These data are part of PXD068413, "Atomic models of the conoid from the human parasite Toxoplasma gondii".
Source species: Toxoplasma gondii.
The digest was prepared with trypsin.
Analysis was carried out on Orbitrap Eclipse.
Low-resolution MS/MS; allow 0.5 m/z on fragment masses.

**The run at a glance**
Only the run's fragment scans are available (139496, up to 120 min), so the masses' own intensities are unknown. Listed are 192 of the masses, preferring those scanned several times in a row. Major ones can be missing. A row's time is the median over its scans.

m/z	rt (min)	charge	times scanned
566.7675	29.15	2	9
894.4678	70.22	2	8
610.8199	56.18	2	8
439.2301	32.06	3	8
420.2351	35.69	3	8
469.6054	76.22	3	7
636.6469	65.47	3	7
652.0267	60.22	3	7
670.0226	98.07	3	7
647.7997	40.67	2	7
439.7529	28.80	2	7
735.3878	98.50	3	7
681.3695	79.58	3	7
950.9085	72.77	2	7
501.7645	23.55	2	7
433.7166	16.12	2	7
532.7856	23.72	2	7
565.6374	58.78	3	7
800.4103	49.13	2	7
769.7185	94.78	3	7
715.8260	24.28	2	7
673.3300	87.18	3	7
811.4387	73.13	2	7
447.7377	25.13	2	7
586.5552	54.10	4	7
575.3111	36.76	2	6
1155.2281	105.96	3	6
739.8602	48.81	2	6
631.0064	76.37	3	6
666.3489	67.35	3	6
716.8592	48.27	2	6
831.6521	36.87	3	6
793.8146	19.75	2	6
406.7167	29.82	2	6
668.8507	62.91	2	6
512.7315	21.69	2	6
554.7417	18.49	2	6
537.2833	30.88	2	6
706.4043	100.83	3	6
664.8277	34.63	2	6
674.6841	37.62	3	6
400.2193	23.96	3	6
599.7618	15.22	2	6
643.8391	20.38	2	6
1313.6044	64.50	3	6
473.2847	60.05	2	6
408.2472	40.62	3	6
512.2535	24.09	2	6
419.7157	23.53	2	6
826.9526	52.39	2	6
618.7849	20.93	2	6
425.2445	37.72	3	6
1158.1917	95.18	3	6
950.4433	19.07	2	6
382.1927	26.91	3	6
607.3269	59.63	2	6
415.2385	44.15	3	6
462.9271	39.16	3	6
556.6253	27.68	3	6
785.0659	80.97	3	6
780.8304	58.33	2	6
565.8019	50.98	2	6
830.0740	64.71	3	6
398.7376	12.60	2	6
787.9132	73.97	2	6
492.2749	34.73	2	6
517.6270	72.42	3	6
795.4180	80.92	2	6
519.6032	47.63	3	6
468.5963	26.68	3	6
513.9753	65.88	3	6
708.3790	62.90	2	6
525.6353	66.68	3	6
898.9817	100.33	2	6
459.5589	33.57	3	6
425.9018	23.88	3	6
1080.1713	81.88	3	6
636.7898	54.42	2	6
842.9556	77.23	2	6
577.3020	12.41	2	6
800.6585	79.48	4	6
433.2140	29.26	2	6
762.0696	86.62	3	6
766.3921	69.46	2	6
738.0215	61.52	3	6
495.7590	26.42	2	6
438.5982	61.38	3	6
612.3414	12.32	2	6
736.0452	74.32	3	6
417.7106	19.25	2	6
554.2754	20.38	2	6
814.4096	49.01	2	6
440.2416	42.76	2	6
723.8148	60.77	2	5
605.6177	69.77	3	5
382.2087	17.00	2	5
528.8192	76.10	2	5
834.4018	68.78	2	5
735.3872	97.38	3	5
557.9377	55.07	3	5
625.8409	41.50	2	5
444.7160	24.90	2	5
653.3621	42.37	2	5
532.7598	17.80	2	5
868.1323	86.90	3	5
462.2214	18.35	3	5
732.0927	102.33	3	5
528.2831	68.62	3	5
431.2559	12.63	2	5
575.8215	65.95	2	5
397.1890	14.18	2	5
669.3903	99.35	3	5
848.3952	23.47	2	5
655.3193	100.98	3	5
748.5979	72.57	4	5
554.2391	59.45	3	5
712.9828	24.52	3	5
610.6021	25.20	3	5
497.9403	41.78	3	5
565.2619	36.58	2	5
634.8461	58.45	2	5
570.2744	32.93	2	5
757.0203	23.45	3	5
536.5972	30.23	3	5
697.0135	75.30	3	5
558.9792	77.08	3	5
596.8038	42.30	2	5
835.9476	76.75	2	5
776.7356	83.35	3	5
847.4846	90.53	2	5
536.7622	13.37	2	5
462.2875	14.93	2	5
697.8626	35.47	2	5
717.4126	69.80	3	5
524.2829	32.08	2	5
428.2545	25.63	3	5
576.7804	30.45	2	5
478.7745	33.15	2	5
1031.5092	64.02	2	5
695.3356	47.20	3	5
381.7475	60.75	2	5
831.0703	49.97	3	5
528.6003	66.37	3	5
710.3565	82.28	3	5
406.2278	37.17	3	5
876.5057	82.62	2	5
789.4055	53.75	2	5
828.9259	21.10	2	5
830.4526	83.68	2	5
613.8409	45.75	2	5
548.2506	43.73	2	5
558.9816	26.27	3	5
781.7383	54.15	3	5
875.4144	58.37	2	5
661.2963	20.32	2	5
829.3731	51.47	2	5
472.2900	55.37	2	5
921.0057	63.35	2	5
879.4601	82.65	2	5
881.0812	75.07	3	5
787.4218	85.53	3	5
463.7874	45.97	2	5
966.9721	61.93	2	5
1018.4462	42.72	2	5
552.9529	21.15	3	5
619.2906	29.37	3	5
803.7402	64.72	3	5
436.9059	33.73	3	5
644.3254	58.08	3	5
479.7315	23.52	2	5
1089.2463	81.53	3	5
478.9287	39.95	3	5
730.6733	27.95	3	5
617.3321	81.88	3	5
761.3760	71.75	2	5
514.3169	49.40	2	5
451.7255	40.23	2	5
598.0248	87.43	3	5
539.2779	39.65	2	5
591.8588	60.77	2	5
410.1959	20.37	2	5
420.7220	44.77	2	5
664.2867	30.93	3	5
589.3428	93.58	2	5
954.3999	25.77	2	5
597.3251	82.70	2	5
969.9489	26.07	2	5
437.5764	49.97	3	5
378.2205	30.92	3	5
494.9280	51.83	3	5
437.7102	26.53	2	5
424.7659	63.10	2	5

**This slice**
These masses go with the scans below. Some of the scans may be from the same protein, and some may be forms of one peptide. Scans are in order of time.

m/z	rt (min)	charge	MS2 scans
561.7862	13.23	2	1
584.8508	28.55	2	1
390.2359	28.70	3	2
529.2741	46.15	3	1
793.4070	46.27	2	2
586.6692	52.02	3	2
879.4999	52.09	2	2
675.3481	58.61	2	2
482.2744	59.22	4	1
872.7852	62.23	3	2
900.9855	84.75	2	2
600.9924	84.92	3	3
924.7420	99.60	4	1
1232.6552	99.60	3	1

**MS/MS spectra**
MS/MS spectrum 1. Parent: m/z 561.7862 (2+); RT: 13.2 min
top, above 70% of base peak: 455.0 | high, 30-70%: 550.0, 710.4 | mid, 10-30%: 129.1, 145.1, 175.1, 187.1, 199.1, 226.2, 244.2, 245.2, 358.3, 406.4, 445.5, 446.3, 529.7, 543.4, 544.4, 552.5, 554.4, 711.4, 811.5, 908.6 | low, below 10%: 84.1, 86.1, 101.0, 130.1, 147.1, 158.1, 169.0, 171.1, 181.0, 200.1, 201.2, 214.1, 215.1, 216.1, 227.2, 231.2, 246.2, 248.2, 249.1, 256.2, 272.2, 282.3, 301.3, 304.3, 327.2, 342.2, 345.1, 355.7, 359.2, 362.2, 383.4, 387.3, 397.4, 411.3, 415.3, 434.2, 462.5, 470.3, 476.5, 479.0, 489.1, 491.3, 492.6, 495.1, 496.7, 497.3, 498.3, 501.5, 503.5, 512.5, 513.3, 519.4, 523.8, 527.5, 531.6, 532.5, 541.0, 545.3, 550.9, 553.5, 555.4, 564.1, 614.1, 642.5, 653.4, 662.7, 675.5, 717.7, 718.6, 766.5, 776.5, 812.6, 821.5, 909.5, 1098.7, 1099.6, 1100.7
Marked peaks:
175.1 → y(1) +R
383.4 → y(3) +HA
497.3 → y(4) +N
554.4 → y(5) +G
653.4 → y(6) +V
710.4 → y(7) +G
355.7 → y(7)++
811.5 → y(8) +T
406.4 → y(8)++
908.6 → y(9) +P
455.0 → y(9)++
512.5 → y(10)++ +D
215.1 → b(2) +VD
470.3 → b(5) +PTG
158.1 → y(1)-NH3
187.1 → a(2)
555.4 → y(5) M+1
711.4 → y(7) M+1
812.6 → y(8) M+1
909.5 → y(9) M+1
Best match: VDPTGVGNHAR (very high, 99%)

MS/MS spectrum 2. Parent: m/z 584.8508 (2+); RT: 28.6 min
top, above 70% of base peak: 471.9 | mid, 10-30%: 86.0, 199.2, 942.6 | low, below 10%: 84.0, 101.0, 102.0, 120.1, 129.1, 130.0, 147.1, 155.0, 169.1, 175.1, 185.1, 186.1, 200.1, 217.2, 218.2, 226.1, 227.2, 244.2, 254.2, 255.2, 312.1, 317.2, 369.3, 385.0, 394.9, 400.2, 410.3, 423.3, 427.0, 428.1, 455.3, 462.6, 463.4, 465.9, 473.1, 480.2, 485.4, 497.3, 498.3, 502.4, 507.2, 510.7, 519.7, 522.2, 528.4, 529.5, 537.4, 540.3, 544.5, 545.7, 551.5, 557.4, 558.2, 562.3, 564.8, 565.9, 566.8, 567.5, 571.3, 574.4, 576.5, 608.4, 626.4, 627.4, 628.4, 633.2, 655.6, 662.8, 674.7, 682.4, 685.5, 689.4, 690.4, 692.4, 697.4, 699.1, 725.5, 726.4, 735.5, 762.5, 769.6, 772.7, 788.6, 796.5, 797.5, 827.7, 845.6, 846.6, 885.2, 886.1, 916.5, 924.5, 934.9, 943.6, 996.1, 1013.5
Marked peaks:
147.1 → y(1) +K
218.2 → y(2) +A
317.2 → y(3) +V
574.4 → y(5) +KE
689.4 → y(6) +D
788.6 → y(7) +V
394.9 → y(7)++
845.6 → y(8) +G
423.3 → y(8)++
942.6 → y(9) +P
471.9 → y(9)++
528.4 → y(10)++ +L
227.2 → b(2) +LL
129.1 → y(1)-H2O
199.2 → a(2)
690.4 → y(6) M+1
846.6 → y(8) M+1
943.6 → y(9) M+1
Best match: LLPGVDKEVAK (very high, 99%)

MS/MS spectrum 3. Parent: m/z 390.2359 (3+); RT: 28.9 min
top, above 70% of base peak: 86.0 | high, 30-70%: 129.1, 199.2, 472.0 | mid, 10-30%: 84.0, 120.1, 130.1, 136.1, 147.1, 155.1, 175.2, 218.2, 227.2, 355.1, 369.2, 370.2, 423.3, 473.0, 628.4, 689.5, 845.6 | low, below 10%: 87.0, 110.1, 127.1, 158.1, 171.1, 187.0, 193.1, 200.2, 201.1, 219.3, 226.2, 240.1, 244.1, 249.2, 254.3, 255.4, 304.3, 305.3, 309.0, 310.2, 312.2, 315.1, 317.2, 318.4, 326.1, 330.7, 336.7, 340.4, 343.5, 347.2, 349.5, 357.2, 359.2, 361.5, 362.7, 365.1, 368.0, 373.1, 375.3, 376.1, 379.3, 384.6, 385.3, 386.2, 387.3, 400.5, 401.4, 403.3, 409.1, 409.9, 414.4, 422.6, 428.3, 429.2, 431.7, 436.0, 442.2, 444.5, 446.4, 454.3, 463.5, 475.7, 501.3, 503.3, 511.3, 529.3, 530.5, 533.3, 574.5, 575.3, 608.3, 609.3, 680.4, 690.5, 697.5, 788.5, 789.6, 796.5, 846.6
Same neutral mass as scan 2, in a different charge state and at about the same time. Shared peaks include scan 2's y(2), y(3), y(5), y(6), y(7), y(8), y(8)++ and y(9)++.
Marked peaks:
147.1 → y(1) +K
218.2 → y(2) +A
317.2 → y(3) +V
446.4 → y(4) +E
574.5 → y(5) +K
689.5 → y(6) +D
788.5 → y(7) +V
845.6 → y(8) +G
423.3 → y(8)++
472.0 → y(9)++ +P
227.2 → b(2) +LL
129.1 → y(1)-H2O
428.3 → y(4)-H2O
199.2 → a(2)
86.0 → Imm-L/I
690.5 → y(6) M+1
846.6 → y(8) M+1
Best match: LLPGVDKEVAK (very high, 99%)

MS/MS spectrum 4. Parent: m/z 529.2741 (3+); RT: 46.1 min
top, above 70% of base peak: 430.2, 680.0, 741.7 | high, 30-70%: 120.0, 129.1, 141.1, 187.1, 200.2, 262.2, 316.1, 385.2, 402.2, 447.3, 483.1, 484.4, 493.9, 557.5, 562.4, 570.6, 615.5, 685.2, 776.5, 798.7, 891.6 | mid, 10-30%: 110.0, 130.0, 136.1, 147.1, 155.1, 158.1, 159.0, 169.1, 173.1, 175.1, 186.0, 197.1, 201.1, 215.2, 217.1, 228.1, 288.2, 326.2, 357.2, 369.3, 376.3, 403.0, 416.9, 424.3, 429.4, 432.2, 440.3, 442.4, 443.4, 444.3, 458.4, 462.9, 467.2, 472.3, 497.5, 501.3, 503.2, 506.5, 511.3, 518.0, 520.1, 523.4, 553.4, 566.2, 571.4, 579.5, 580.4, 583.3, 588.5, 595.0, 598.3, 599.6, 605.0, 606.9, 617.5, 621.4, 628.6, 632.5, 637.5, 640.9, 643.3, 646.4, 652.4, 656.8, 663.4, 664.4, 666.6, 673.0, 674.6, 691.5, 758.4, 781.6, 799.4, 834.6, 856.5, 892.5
Marked peaks:
147.1 → y(1) +K
376.3 → y(3) +QT
447.3 → y(4) +A
562.4 → y(5) +D
663.4 → y(6) +T
776.5 → y(7) +L
187.1 → b(2) +GE
583.3 → b(6)
570.6 → b(11)++
129.1 → y(1)-H2O
Best match: GEAPVEVQLTDAQTK (very high, 99%)

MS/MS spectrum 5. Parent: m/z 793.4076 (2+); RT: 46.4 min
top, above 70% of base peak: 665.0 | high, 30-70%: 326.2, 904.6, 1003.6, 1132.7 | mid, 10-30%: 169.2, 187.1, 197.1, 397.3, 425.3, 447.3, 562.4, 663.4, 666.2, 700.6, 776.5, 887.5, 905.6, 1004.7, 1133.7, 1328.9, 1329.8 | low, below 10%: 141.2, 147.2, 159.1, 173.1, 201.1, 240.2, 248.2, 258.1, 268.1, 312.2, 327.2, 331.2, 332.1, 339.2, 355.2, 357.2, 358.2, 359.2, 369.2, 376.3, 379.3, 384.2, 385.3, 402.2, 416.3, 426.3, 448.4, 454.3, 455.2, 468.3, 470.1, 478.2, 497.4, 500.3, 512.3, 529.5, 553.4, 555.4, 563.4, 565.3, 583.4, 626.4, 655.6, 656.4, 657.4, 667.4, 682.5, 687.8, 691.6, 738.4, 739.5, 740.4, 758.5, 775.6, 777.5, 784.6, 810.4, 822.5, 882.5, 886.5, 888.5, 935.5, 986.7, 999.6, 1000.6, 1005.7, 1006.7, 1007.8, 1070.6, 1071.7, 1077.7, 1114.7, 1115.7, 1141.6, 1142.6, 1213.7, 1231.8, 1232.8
Same neutral mass as scan 4, at another charge and at about the same time. Shared peaks include scan 4's b(2), b(6), y(1), y(3), y(4), y(5), y(6) and y(7).
Marked peaks:
147.2 → y(1) +K
248.2 → y(2) +T
376.3 → y(3) +Q
447.3 → y(4) +A
562.4 → y(5) +D
663.4 → y(6) +T
776.5 → y(7) +L
904.6 → y(8) +Q
1003.6 → y(9) +V
1132.7 → y(10) +E
1231.8 → y(11) +V
1328.9 → y(12) +P
665.0 → y(12)++
700.6 → y(13)++ +A
187.1 → b(2) +GE
258.1 → b(3) +A
355.2 → b(4) +P
454.3 → b(5) +V
583.4 → b(6) +E
682.5 → b(7) +V
810.4 → b(8) +Q
758.5 → y(7)-H2O
886.5 → y(8)-H2O
887.5 → y(8)-NH3
1114.7 → y(10)-H2O
1115.7 → y(10)-NH3
1213.7 → y(11)-H2O
169.2 → b(2)-H2O
240.2 → b(3)-H2O
565.3 → b(6)-H2O
1006.7 → b(10)-H2O
159.1 → a(2)
555.4 → a(6)
448.4 → y(4) M+1
563.4 → y(5) M+1
777.5 → y(7) M+1
888.5 → y(8)-NH3 M+1
1004.7 → y(9) M+1
1133.7 → y(10) M+1
1232.8 → y(11) M+1
1329.8 → y(12) M+1
Best match: GEAPVEVQLTDAQTK (very high, 99%)

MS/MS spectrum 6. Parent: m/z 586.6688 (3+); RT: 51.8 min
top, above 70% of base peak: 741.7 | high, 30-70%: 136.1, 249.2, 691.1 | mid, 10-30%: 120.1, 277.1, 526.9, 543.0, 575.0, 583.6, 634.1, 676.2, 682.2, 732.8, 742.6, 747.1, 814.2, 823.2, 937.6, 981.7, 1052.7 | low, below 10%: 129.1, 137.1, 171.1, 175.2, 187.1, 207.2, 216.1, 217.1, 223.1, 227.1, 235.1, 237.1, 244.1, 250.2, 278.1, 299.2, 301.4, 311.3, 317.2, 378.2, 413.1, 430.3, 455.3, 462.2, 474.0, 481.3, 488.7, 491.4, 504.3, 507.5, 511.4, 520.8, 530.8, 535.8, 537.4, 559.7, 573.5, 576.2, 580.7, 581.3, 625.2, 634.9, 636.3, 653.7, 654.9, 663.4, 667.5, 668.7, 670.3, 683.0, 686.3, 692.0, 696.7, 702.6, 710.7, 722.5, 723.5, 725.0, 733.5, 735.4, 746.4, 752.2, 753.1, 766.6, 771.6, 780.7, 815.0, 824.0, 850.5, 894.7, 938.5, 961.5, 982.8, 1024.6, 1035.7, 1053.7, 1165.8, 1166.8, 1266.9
Marked peaks:
244.1 → y(2) +PK
301.4 → y(3) +G
511.4 → y(5) +PL
667.5 → y(6) +R
766.6 → y(7) +V
894.7 → y(8) +Q
981.7 → y(9) +S
491.4 → y(9)++
1052.7 → y(10) +A
526.9 → y(10)++
1165.8 → y(11) +L
583.6 → y(11)++
1266.9 → y(12) +T
634.1 → y(12)++
691.1 → y(13)++ +N
741.7 → y(14)++ +T
823.2 → y(15)++ +Y
277.1 → b(2) +LY
378.2 → b(3) +T
682.2 → y(13)-H2O++
814.2 → y(15)-H2O++
249.2 → a(2)
732.8 → y(14)-H2O++ or y(14)-NH3++
136.1 → Imm-Y
982.8 → y(9) M+1
1053.7 → y(10) M+1
1166.8 → y(11) M+1
Best match: LYTNTLASQVRPLGPK (very high, 99%)

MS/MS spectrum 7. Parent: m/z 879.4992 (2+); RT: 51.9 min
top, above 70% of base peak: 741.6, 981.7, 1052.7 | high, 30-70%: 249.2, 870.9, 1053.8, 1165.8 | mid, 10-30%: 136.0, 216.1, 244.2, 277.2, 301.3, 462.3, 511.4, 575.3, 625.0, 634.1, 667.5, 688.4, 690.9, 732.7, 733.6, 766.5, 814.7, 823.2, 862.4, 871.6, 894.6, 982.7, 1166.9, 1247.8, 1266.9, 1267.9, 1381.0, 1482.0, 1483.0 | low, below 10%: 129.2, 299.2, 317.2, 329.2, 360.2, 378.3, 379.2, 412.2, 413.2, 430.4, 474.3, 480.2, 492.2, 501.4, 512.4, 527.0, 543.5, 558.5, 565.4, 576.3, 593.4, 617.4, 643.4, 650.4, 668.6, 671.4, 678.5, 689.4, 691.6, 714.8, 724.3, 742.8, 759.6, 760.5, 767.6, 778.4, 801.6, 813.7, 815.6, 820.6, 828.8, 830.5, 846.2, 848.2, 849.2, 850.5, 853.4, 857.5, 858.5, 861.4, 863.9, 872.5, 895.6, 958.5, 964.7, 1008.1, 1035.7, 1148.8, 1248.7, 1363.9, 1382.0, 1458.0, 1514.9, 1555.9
Same neutral mass as scan 6, at another charge and at about the same time. Shared peaks include that scan's y(10), y(10)++, y(11), y(12), y(12)++, y(13)++, y(14)++ and y(15)++.
Marked peaks:
244.2 → y(2) +PK
301.3 → y(3) +G
511.4 → y(5) +PL
667.5 → y(6) +R
766.5 → y(7) +V
894.6 → y(8) +Q
981.7 → y(9) +S
1052.7 → y(10) +A
527.0 → y(10)++
1165.8 → y(11) +L
1266.9 → y(12) +T
634.1 → y(12)++
1381.0 → y(13) +N
690.9 → y(13)++
1482.0 → y(14) +T
741.6 → y(14)++
823.2 → y(15)++ +Y
277.2 → b(2) +LY
378.3 → b(3) +T
492.2 → b(4) +N
593.4 → b(5) +T
1247.8 → b(11)
1514.9 → b(14) +PLG
129.2 → y(1)-H2O
1035.7 → y(10)-NH3
1148.8 → y(11)-NH3
1363.9 → y(13)-NH3
732.7 → y(14)-H2O++
360.2 → b(3)-H2O
474.3 → b(4)-H2O
575.3 → b(5)-H2O
688.4 → b(6)-H2O
759.6 → b(7)-H2O
249.2 → a(2)
565.4 → a(5)
678.5 → a(6)
870.9 → p-H2O++
136.0 → Imm-Y
512.4 → y(5) M+1
668.6 → y(6) M+1
767.6 → y(7) M+1
895.6 → y(8) M+1
982.7 → y(9) M+1
1053.8 → y(10) M+1
1166.9 → y(11) M+1
1267.9 → y(12) M+1
1382.0 → y(13) M+1
1483.0 → y(14) M+1
Best match: LYTNTLASQVRPLGPK (very high, 99%)

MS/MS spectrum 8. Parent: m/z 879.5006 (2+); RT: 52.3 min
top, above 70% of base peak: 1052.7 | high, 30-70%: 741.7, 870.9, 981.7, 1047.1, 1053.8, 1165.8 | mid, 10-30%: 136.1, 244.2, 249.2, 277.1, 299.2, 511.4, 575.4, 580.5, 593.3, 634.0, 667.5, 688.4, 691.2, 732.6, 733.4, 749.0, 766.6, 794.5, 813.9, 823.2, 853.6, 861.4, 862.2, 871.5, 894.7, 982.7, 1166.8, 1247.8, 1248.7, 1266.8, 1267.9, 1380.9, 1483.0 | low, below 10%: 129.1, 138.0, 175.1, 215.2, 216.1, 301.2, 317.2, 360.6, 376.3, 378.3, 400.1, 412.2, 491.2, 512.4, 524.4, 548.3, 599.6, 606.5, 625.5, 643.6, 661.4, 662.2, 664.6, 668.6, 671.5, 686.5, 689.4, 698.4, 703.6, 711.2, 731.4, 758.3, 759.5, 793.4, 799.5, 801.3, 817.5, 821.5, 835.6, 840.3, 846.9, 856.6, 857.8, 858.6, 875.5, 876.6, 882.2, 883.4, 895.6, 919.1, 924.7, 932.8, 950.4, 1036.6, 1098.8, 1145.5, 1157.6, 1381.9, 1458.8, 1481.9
Same neutral mass as scan 6, at another charge and at about the same time. Shared peaks include that scan's y(9), y(10), y(11), y(12), y(12)++, y(13)++, y(14)++ and y(15)++.
Marked peaks:
244.2 → y(2) +PK
301.2 → y(3) +G
511.4 → y(5) +PL
667.5 → y(6) +R
766.6 → y(7) +V
894.7 → y(8) +Q
981.7 → y(9) +S
1052.7 → y(10) +A
1165.8 → y(11) +L
1266.8 → y(12) +T
634.0 → y(12)++
1380.9 → y(13) +N
691.2 → y(13)++
1481.9 → y(14) +T
741.7 → y(14)++
823.2 → y(15)++ +Y
277.1 → b(2) +LY
378.3 → b(3) +T
593.3 → b(5) +NT
1247.8 → b(11)
129.1 → y(1)-H2O
575.4 → b(5)-H2O
688.4 → b(6)-H2O
759.5 → b(7)-H2O
249.2 → a(2)
870.9 → p-H2O++
136.1 → Imm-Y
512.4 → y(5) M+1
668.6 → y(6) M+1
895.6 → y(8) M+1
982.7 → y(9) M+1
1053.8 → y(10) M+1
1166.8 → y(11) M+1
1248.7 → b(11) M+1
1267.9 → y(12) M+1
1381.9 → y(13) M+1
Best match: LYTNTLASQVRPLGPK (very high, 99%)

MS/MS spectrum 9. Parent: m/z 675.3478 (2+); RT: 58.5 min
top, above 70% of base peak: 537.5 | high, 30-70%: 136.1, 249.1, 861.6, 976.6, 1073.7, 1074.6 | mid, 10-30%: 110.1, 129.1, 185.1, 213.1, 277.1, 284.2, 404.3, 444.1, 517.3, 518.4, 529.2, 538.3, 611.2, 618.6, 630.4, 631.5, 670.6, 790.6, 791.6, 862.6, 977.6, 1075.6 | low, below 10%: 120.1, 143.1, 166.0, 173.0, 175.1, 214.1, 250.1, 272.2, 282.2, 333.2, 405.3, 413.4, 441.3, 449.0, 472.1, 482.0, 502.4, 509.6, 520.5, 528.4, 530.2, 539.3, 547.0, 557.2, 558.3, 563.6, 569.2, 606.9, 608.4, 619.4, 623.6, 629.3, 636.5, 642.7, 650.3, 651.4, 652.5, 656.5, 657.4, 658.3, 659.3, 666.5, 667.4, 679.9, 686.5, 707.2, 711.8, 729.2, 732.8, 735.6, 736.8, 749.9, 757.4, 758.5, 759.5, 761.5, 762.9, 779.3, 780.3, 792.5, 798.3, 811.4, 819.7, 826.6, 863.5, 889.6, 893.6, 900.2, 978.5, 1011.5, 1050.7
Marked peaks:
175.1 → y(1) +R
333.2 → y(3) +TG
404.3 → y(4) +A
517.3 → y(5) +I
630.4 → y(6) +L
790.6 → y(7) +C[Carbamidomethyl]
861.6 → y(8) +A
976.6 → y(9) +D
1073.7 → y(10) +P
537.5 → y(10)++
277.1 → b(2) +IY
249.1 → a(2)
136.1 → Imm-Y
405.3 → y(4) M+1
791.6 → y(7) M+1
862.6 → y(8) M+1
977.6 → y(9) M+1
1074.6 → y(10) M+1
Best match: IYPDAC[Carbamidomethyl]LIATGR (very high, 99%)

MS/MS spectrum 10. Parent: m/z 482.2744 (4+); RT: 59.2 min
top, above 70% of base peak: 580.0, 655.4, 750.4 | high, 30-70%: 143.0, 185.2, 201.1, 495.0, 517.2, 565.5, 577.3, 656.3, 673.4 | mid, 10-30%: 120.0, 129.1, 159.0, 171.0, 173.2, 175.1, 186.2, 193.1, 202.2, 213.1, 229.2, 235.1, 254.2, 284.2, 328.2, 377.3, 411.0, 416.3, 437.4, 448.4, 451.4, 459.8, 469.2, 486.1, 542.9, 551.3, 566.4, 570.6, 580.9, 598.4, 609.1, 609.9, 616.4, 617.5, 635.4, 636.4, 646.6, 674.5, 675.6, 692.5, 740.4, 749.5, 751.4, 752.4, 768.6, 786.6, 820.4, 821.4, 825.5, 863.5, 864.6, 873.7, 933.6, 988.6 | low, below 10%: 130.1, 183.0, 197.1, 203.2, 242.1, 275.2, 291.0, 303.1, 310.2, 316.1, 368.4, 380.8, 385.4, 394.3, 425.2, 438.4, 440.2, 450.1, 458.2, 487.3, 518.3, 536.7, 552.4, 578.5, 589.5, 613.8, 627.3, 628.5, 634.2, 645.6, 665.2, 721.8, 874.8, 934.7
Marked peaks:
175.1 → y(1) +R
303.1 → y(2) +K
416.3 → y(3) +L
517.2 → y(4) +T
616.4 → y(5) +V
673.4 → y(6) +G
786.6 → y(7) +L
873.7 → y(8) +S
988.6 → y(9) +D
495.0 → y(9)++
551.3 → y(10)++ +L
580.0 → y(11)++ +G
665.2 → y(13)++ +GL
254.2 → b(2) +RP
469.2 → b(4) +NT
655.4 → b(6) +EG
825.5 → b(8) +LG
750.4 → b(7)-H2O
129.1 → a(1)
598.4 → b(5) or y(5)-H2O
768.6 → b(7) or y(7)-H2O
518.3 → y(4) M+1
656.3 → b(6) M+1
674.5 → y(6) M+1
751.4 → b(7)-H2O M+1
874.8 → y(8) M+1
Best match: RPNTEGLGLDSLGVTLKR (very high, 99%)

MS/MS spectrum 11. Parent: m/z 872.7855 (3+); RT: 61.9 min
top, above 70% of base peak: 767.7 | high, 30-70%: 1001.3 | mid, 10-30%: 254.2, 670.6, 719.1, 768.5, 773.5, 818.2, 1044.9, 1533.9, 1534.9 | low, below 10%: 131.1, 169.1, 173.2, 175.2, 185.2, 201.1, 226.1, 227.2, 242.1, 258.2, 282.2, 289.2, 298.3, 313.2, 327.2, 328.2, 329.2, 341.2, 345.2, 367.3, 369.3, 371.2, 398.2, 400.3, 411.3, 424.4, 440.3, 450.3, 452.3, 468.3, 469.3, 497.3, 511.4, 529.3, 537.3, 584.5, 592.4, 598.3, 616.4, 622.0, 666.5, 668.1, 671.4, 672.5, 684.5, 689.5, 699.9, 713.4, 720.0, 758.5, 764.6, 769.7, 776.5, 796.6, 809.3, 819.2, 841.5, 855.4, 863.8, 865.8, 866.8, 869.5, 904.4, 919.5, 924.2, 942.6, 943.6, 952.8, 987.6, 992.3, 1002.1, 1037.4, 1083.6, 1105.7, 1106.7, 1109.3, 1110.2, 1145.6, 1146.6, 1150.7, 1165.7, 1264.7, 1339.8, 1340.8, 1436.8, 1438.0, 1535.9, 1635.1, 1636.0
Marked peaks:
175.2 → y(1) +R
497.3 → y(4) +PQP
584.5 → y(5) +S
942.6 → y(9)
1105.7 → y(10) +Y
1339.8 → y(12) +PH
670.6 → y(12)++
1436.8 → y(13) +P
719.1 → y(13)++
1533.9 → y(14) +P
767.7 → y(14)++
1635.1 → y(15) +T
818.2 → y(15)++
924.2 → y(17)++ +VL
1001.3 → y(19)++ +PG
1044.9 → y(20)++ +S
529.3 → b(5)
616.4 → b(6) +S
713.4 → b(7) +P
869.5 → b(9) +GV
1083.6 → b(11) +LT
254.2 → b(3)-H2O or y(2)-H2O
1106.7 → y(10) M+1
1340.8 → y(12) M+1
1438.0 → y(13) M+1
1534.9 → y(14) M+1
1636.0 → y(15) M+1
Best match: ASLQESPGVLTPPPHYASLSSPQPR (very high, 98%)

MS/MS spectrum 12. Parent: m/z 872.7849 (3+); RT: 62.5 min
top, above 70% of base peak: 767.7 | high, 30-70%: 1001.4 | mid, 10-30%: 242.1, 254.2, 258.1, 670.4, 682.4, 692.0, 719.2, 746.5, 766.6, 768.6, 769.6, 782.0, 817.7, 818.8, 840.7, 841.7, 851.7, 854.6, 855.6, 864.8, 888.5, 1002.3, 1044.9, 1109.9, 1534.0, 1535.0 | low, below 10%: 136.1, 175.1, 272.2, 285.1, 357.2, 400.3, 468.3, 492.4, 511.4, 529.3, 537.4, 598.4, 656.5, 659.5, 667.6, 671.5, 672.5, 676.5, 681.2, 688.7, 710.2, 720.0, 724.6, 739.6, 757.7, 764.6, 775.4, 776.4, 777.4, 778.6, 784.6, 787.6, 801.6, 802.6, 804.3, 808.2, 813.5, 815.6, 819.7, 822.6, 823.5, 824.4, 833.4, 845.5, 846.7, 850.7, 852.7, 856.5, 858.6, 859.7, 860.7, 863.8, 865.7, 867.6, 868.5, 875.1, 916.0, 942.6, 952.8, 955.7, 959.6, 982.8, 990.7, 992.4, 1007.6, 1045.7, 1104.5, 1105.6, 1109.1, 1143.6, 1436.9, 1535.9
Same precursor as scan 11. The peaks in common include scan 11's y(9), y(12)++, y(13)++, y(14), y(14)++, y(15)++, y(19)++ and y(20)++.
Marked peaks:
175.1 → y(1) +R
784.6 → y(7)
942.6 → y(9) +AS
670.4 → y(12)++ +PHY
719.2 → y(13)++ +P
1534.0 → y(14) +P
767.7 → y(14)++
817.7 → y(15)++ +T
952.8 → y(18)++ +GVL
1001.4 → y(19)++ +P
1044.9 → y(20)++ +S
529.3 → b(5)
598.4 → b(6)-H2O
254.2 → b(3)-H2O or y(2)-H2O
136.1 → Imm-Y
1535.0 → y(14) M+1
Best match: ASLQESPGVLTPPPHYASLSSPQPR (very high, 98%)

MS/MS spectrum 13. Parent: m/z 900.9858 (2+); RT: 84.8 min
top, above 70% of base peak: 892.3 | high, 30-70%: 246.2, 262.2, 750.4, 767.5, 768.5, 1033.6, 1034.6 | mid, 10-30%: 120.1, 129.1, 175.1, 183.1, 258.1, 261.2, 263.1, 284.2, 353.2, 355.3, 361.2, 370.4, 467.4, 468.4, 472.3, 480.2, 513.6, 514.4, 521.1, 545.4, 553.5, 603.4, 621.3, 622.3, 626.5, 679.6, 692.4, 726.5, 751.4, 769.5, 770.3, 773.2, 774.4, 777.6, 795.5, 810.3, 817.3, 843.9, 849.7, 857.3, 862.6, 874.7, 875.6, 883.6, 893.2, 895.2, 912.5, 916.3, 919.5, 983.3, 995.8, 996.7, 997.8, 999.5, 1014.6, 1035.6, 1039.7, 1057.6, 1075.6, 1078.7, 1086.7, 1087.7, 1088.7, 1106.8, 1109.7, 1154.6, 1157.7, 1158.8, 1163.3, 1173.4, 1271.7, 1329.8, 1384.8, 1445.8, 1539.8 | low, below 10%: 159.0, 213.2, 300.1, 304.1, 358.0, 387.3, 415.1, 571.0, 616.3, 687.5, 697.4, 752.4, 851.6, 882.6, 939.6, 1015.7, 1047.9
Marked peaks:
175.1 → y(1) +R
246.2 → y(2) +A
361.2 → y(3) +D
621.3 → y(5) +LF
692.4 → y(6) +A
862.6 → y(8) +GI
999.5 → y(9) +H
1086.7 → y(10) +S
1157.7 → y(11) +A
679.6 → y(13)++ +SL
258.1 → b(3) +SGL
939.6 → b(10)
1109.7 → b(12) +GI
603.4 → y(5)-H2O
697.4 → b(8)-H2O
687.5 → a(8)
892.3 → p-H2O++
120.1 → Imm-F
Best match: SGLVSSLASHGIALFDAR (very high, 99%)

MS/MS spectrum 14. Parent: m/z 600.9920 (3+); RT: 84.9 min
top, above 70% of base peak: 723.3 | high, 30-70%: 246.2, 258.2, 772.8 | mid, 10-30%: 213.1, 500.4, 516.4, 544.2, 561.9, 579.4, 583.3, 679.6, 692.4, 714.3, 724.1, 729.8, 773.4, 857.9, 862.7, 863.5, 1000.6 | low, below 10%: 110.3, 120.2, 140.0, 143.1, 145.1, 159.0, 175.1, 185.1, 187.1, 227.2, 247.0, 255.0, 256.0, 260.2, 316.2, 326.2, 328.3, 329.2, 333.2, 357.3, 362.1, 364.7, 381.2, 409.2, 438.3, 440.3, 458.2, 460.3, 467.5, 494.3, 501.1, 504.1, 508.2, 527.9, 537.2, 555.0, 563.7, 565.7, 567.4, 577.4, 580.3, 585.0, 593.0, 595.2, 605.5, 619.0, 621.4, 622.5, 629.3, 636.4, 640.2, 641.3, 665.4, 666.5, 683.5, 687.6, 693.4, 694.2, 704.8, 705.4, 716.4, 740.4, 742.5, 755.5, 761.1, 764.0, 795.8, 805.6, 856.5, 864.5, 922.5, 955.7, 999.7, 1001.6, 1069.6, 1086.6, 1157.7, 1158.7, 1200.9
Same neutral mass as scan 13, at another charge and at about the same time. Recurring here: that scan's y(2), y(5), y(6), y(8), y(9), y(10), y(11) and y(13)++.
Marked peaks:
246.2 → y(2) +AR
621.4 → y(5) +LFD
692.4 → y(6) +A
805.6 → y(7) +I
862.7 → y(8) +G
999.7 → y(9) +H
500.4 → y(9)++
1086.6 → y(10) +S
544.2 → y(10)++
1157.7 → y(11) +A
579.4 → y(11)++
679.6 → y(13)++ +SL
723.3 → y(14)++ +S
772.8 → y(15)++ +V
857.9 → y(17)++ +GL
145.1 → b(2) +SG
258.2 → b(3) +L
357.3 → b(4) +V
120.2 → Imm-F
693.4 → y(6) M+1
863.5 → y(8) M+1
1158.7 → y(11) M+1
Best match: SGLVSSLASHGIALFDAR (very high, 99%)

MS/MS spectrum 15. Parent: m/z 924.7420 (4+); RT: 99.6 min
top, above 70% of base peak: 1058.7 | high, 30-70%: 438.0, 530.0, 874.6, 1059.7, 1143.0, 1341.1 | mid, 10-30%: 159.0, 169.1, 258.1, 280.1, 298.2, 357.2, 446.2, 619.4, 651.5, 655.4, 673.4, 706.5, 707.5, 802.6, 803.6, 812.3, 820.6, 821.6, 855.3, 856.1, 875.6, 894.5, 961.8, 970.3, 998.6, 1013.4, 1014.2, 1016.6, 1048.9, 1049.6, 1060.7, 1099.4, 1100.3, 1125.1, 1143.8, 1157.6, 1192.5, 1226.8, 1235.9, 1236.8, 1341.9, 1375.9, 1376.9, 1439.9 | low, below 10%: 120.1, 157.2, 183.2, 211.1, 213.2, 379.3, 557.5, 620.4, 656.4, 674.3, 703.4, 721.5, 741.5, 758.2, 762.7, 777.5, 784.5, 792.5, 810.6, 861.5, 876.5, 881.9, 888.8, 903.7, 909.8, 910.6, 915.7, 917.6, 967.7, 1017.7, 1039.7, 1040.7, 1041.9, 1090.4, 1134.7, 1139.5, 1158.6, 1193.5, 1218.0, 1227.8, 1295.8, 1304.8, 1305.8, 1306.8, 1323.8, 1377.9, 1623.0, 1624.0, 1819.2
Marked peaks:
619.4 → y(5)
706.5 → y(6) +S
777.5 → y(7) +A
874.6 → y(8) +P
438.0 → y(8)++
1058.7 → y(10) +PS
530.0 → y(10)++
1157.6 → y(11) +V
1304.8 → y(12) +F
1375.9 → y(13) +A
855.3 → y(16)++ +PHV
1013.4 → y(19)++ +STQ
1048.9 → y(20)++ +A
1099.4 → y(21)++ +T
1143.0 → y(22)++ +S
1192.5 → y(23)++ +V
1235.9 → y(24)++ +S
1341.1 → y(26)++ +PL
894.5 → y(26)+++
159.0 → b(2) +SA
258.1 → b(3) +V
357.2 → b(4) +V
673.4 → b(7) +SQT
820.6 → b(8) +F
917.6 → b(9) +P
1016.6 → b(10) +V
557.5 → b(11)++ +P
1226.8 → b(12) +L
157.2 → y(1)-H2O
1819.2 → y(17)-H2O
1039.7 → y(20)-H2O++
655.4 → b(7)-H2O
802.6 → b(8)-H2O
998.6 → b(10)-H2O
1295.8 → b(13)-H2O
792.5 → a(8)
120.1 → Imm-F
674.3 → b(7) M+1
821.6 → b(8) M+1
875.6 → y(8) M+1
1017.7 → b(10) M+1
1059.7 → y(10) M+1
1158.6 → y(11) M+1
1227.8 → b(12) M+1
Best match: SAVVSQTFPVPLSVSTASTQPHVAFVPSPASPFSLR (very high, 99%)

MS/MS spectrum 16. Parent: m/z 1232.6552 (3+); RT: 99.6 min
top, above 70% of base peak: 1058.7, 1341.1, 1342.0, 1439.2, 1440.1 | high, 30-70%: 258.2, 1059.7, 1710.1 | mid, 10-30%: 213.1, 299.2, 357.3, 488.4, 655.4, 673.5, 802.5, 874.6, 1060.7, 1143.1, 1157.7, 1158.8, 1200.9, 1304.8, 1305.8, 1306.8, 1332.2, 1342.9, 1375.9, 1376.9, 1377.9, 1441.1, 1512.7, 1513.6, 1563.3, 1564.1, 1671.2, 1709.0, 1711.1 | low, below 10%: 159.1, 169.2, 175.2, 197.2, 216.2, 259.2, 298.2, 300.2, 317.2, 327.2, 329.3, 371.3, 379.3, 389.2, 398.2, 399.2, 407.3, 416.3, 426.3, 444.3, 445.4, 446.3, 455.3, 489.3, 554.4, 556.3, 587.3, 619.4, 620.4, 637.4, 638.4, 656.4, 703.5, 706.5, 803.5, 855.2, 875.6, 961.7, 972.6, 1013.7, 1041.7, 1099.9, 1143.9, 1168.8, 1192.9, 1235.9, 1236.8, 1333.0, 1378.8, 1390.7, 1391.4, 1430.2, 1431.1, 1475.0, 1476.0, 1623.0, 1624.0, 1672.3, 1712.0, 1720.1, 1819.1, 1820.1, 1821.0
Same neutral mass as scan 15, at another charge and at about the same time. Shared peaks include that scan's y(10), y(11), y(12), y(13), y(16)++, y(22)++, y(24)++ and y(26)++.
Marked peaks:
175.2 → y(1) +R
619.4 → y(5)
706.5 → y(6) +S
389.2 → y(7)++ +A
874.6 → y(8) +P
961.7 → y(9) +S
1058.7 → y(10) +P
1157.7 → y(11) +V
1304.8 → y(12) +F
1375.9 → y(13) +A
1475.0 → y(14) +V
1709.0 → y(16) +PH
855.2 → y(16)++
1143.1 → y(22)++
1235.9 → y(24)++ +SV
1341.1 → y(26)++ +PL
1439.2 → y(28)++ +PV
1512.7 → y(29)++ +F
1563.3 → y(30)++ +T
1720.1 → y(33)++ +VSQ
159.1 → b(2) +SA
258.2 → b(3) +V
357.3 → b(4) +V
444.3 → b(5) +S
673.5 → b(7) +QT
1819.1 → y(17)-H2O
1820.1 → y(17)-NH3
426.3 → b(5)-H2O
554.4 → b(6)-H2O
655.4 → b(7)-H2O
802.5 → b(8)-H2O
875.6 → y(8) M+1
1059.7 → y(10) M+1
1376.9 → y(13) M+1
1476.0 → y(14) M+1
1710.1 → y(16) M+1
1821.0 → y(17)-NH3 M+1
Best match: SAVVSQTFPVPLSVSTASTQPHVAFVPSPASPFSLR (very high, 99%)

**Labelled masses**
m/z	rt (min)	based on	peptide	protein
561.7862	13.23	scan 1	VDPTGVGNHAR	PDHE3I
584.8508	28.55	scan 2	LLPGVDKEVAK	PDHE3I
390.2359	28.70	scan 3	LLPGVDKEVAK	PDHE3I
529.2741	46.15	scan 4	GEAPVEVQLTDAQTK	PDHE3I
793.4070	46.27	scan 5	GEAPVEVQLTDAQTK	PDHE3I
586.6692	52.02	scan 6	LYTNTLASQVRPLGPK	PDHE3I
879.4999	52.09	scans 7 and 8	LYTNTLASQVRPLGPK	PDHE3I
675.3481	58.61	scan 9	IYPDAC[Carbamidomethyl]LIATGR	PDHE3I
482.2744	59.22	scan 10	RPNTEGLGLDSLGVTLKR	PDHE3I
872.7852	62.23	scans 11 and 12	ASLQESPGVLTPPPHYASLSSPQPR	PDHE3I
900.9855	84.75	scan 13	SGLVSSLASHGIALFDAR	PDHE3I
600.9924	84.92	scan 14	SGLVSSLASHGIALFDAR	PDHE3I
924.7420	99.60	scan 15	SAVVSQTFPVPLSVSTASTQPHVAFVPSPASPFSLR	PDHE3I
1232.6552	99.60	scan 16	SAVVSQTFPVPLSVSTASTQPHVAFVPSPASPFSLR	PDHE3I

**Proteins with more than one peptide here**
- Scans 1, 2, 3, 4, 5, 6, 7, 8, 9, 10, 11, 12, 13, 14, 15 and 16: 9 peptides of Pyruvate dehydrogenase complex subunit PDH-E3I (PDHE3I, S8GG49). These scans cover residues 61-121, 219-229, 237-254, 356-366, 383-413 and 419-448 of its 638 residues.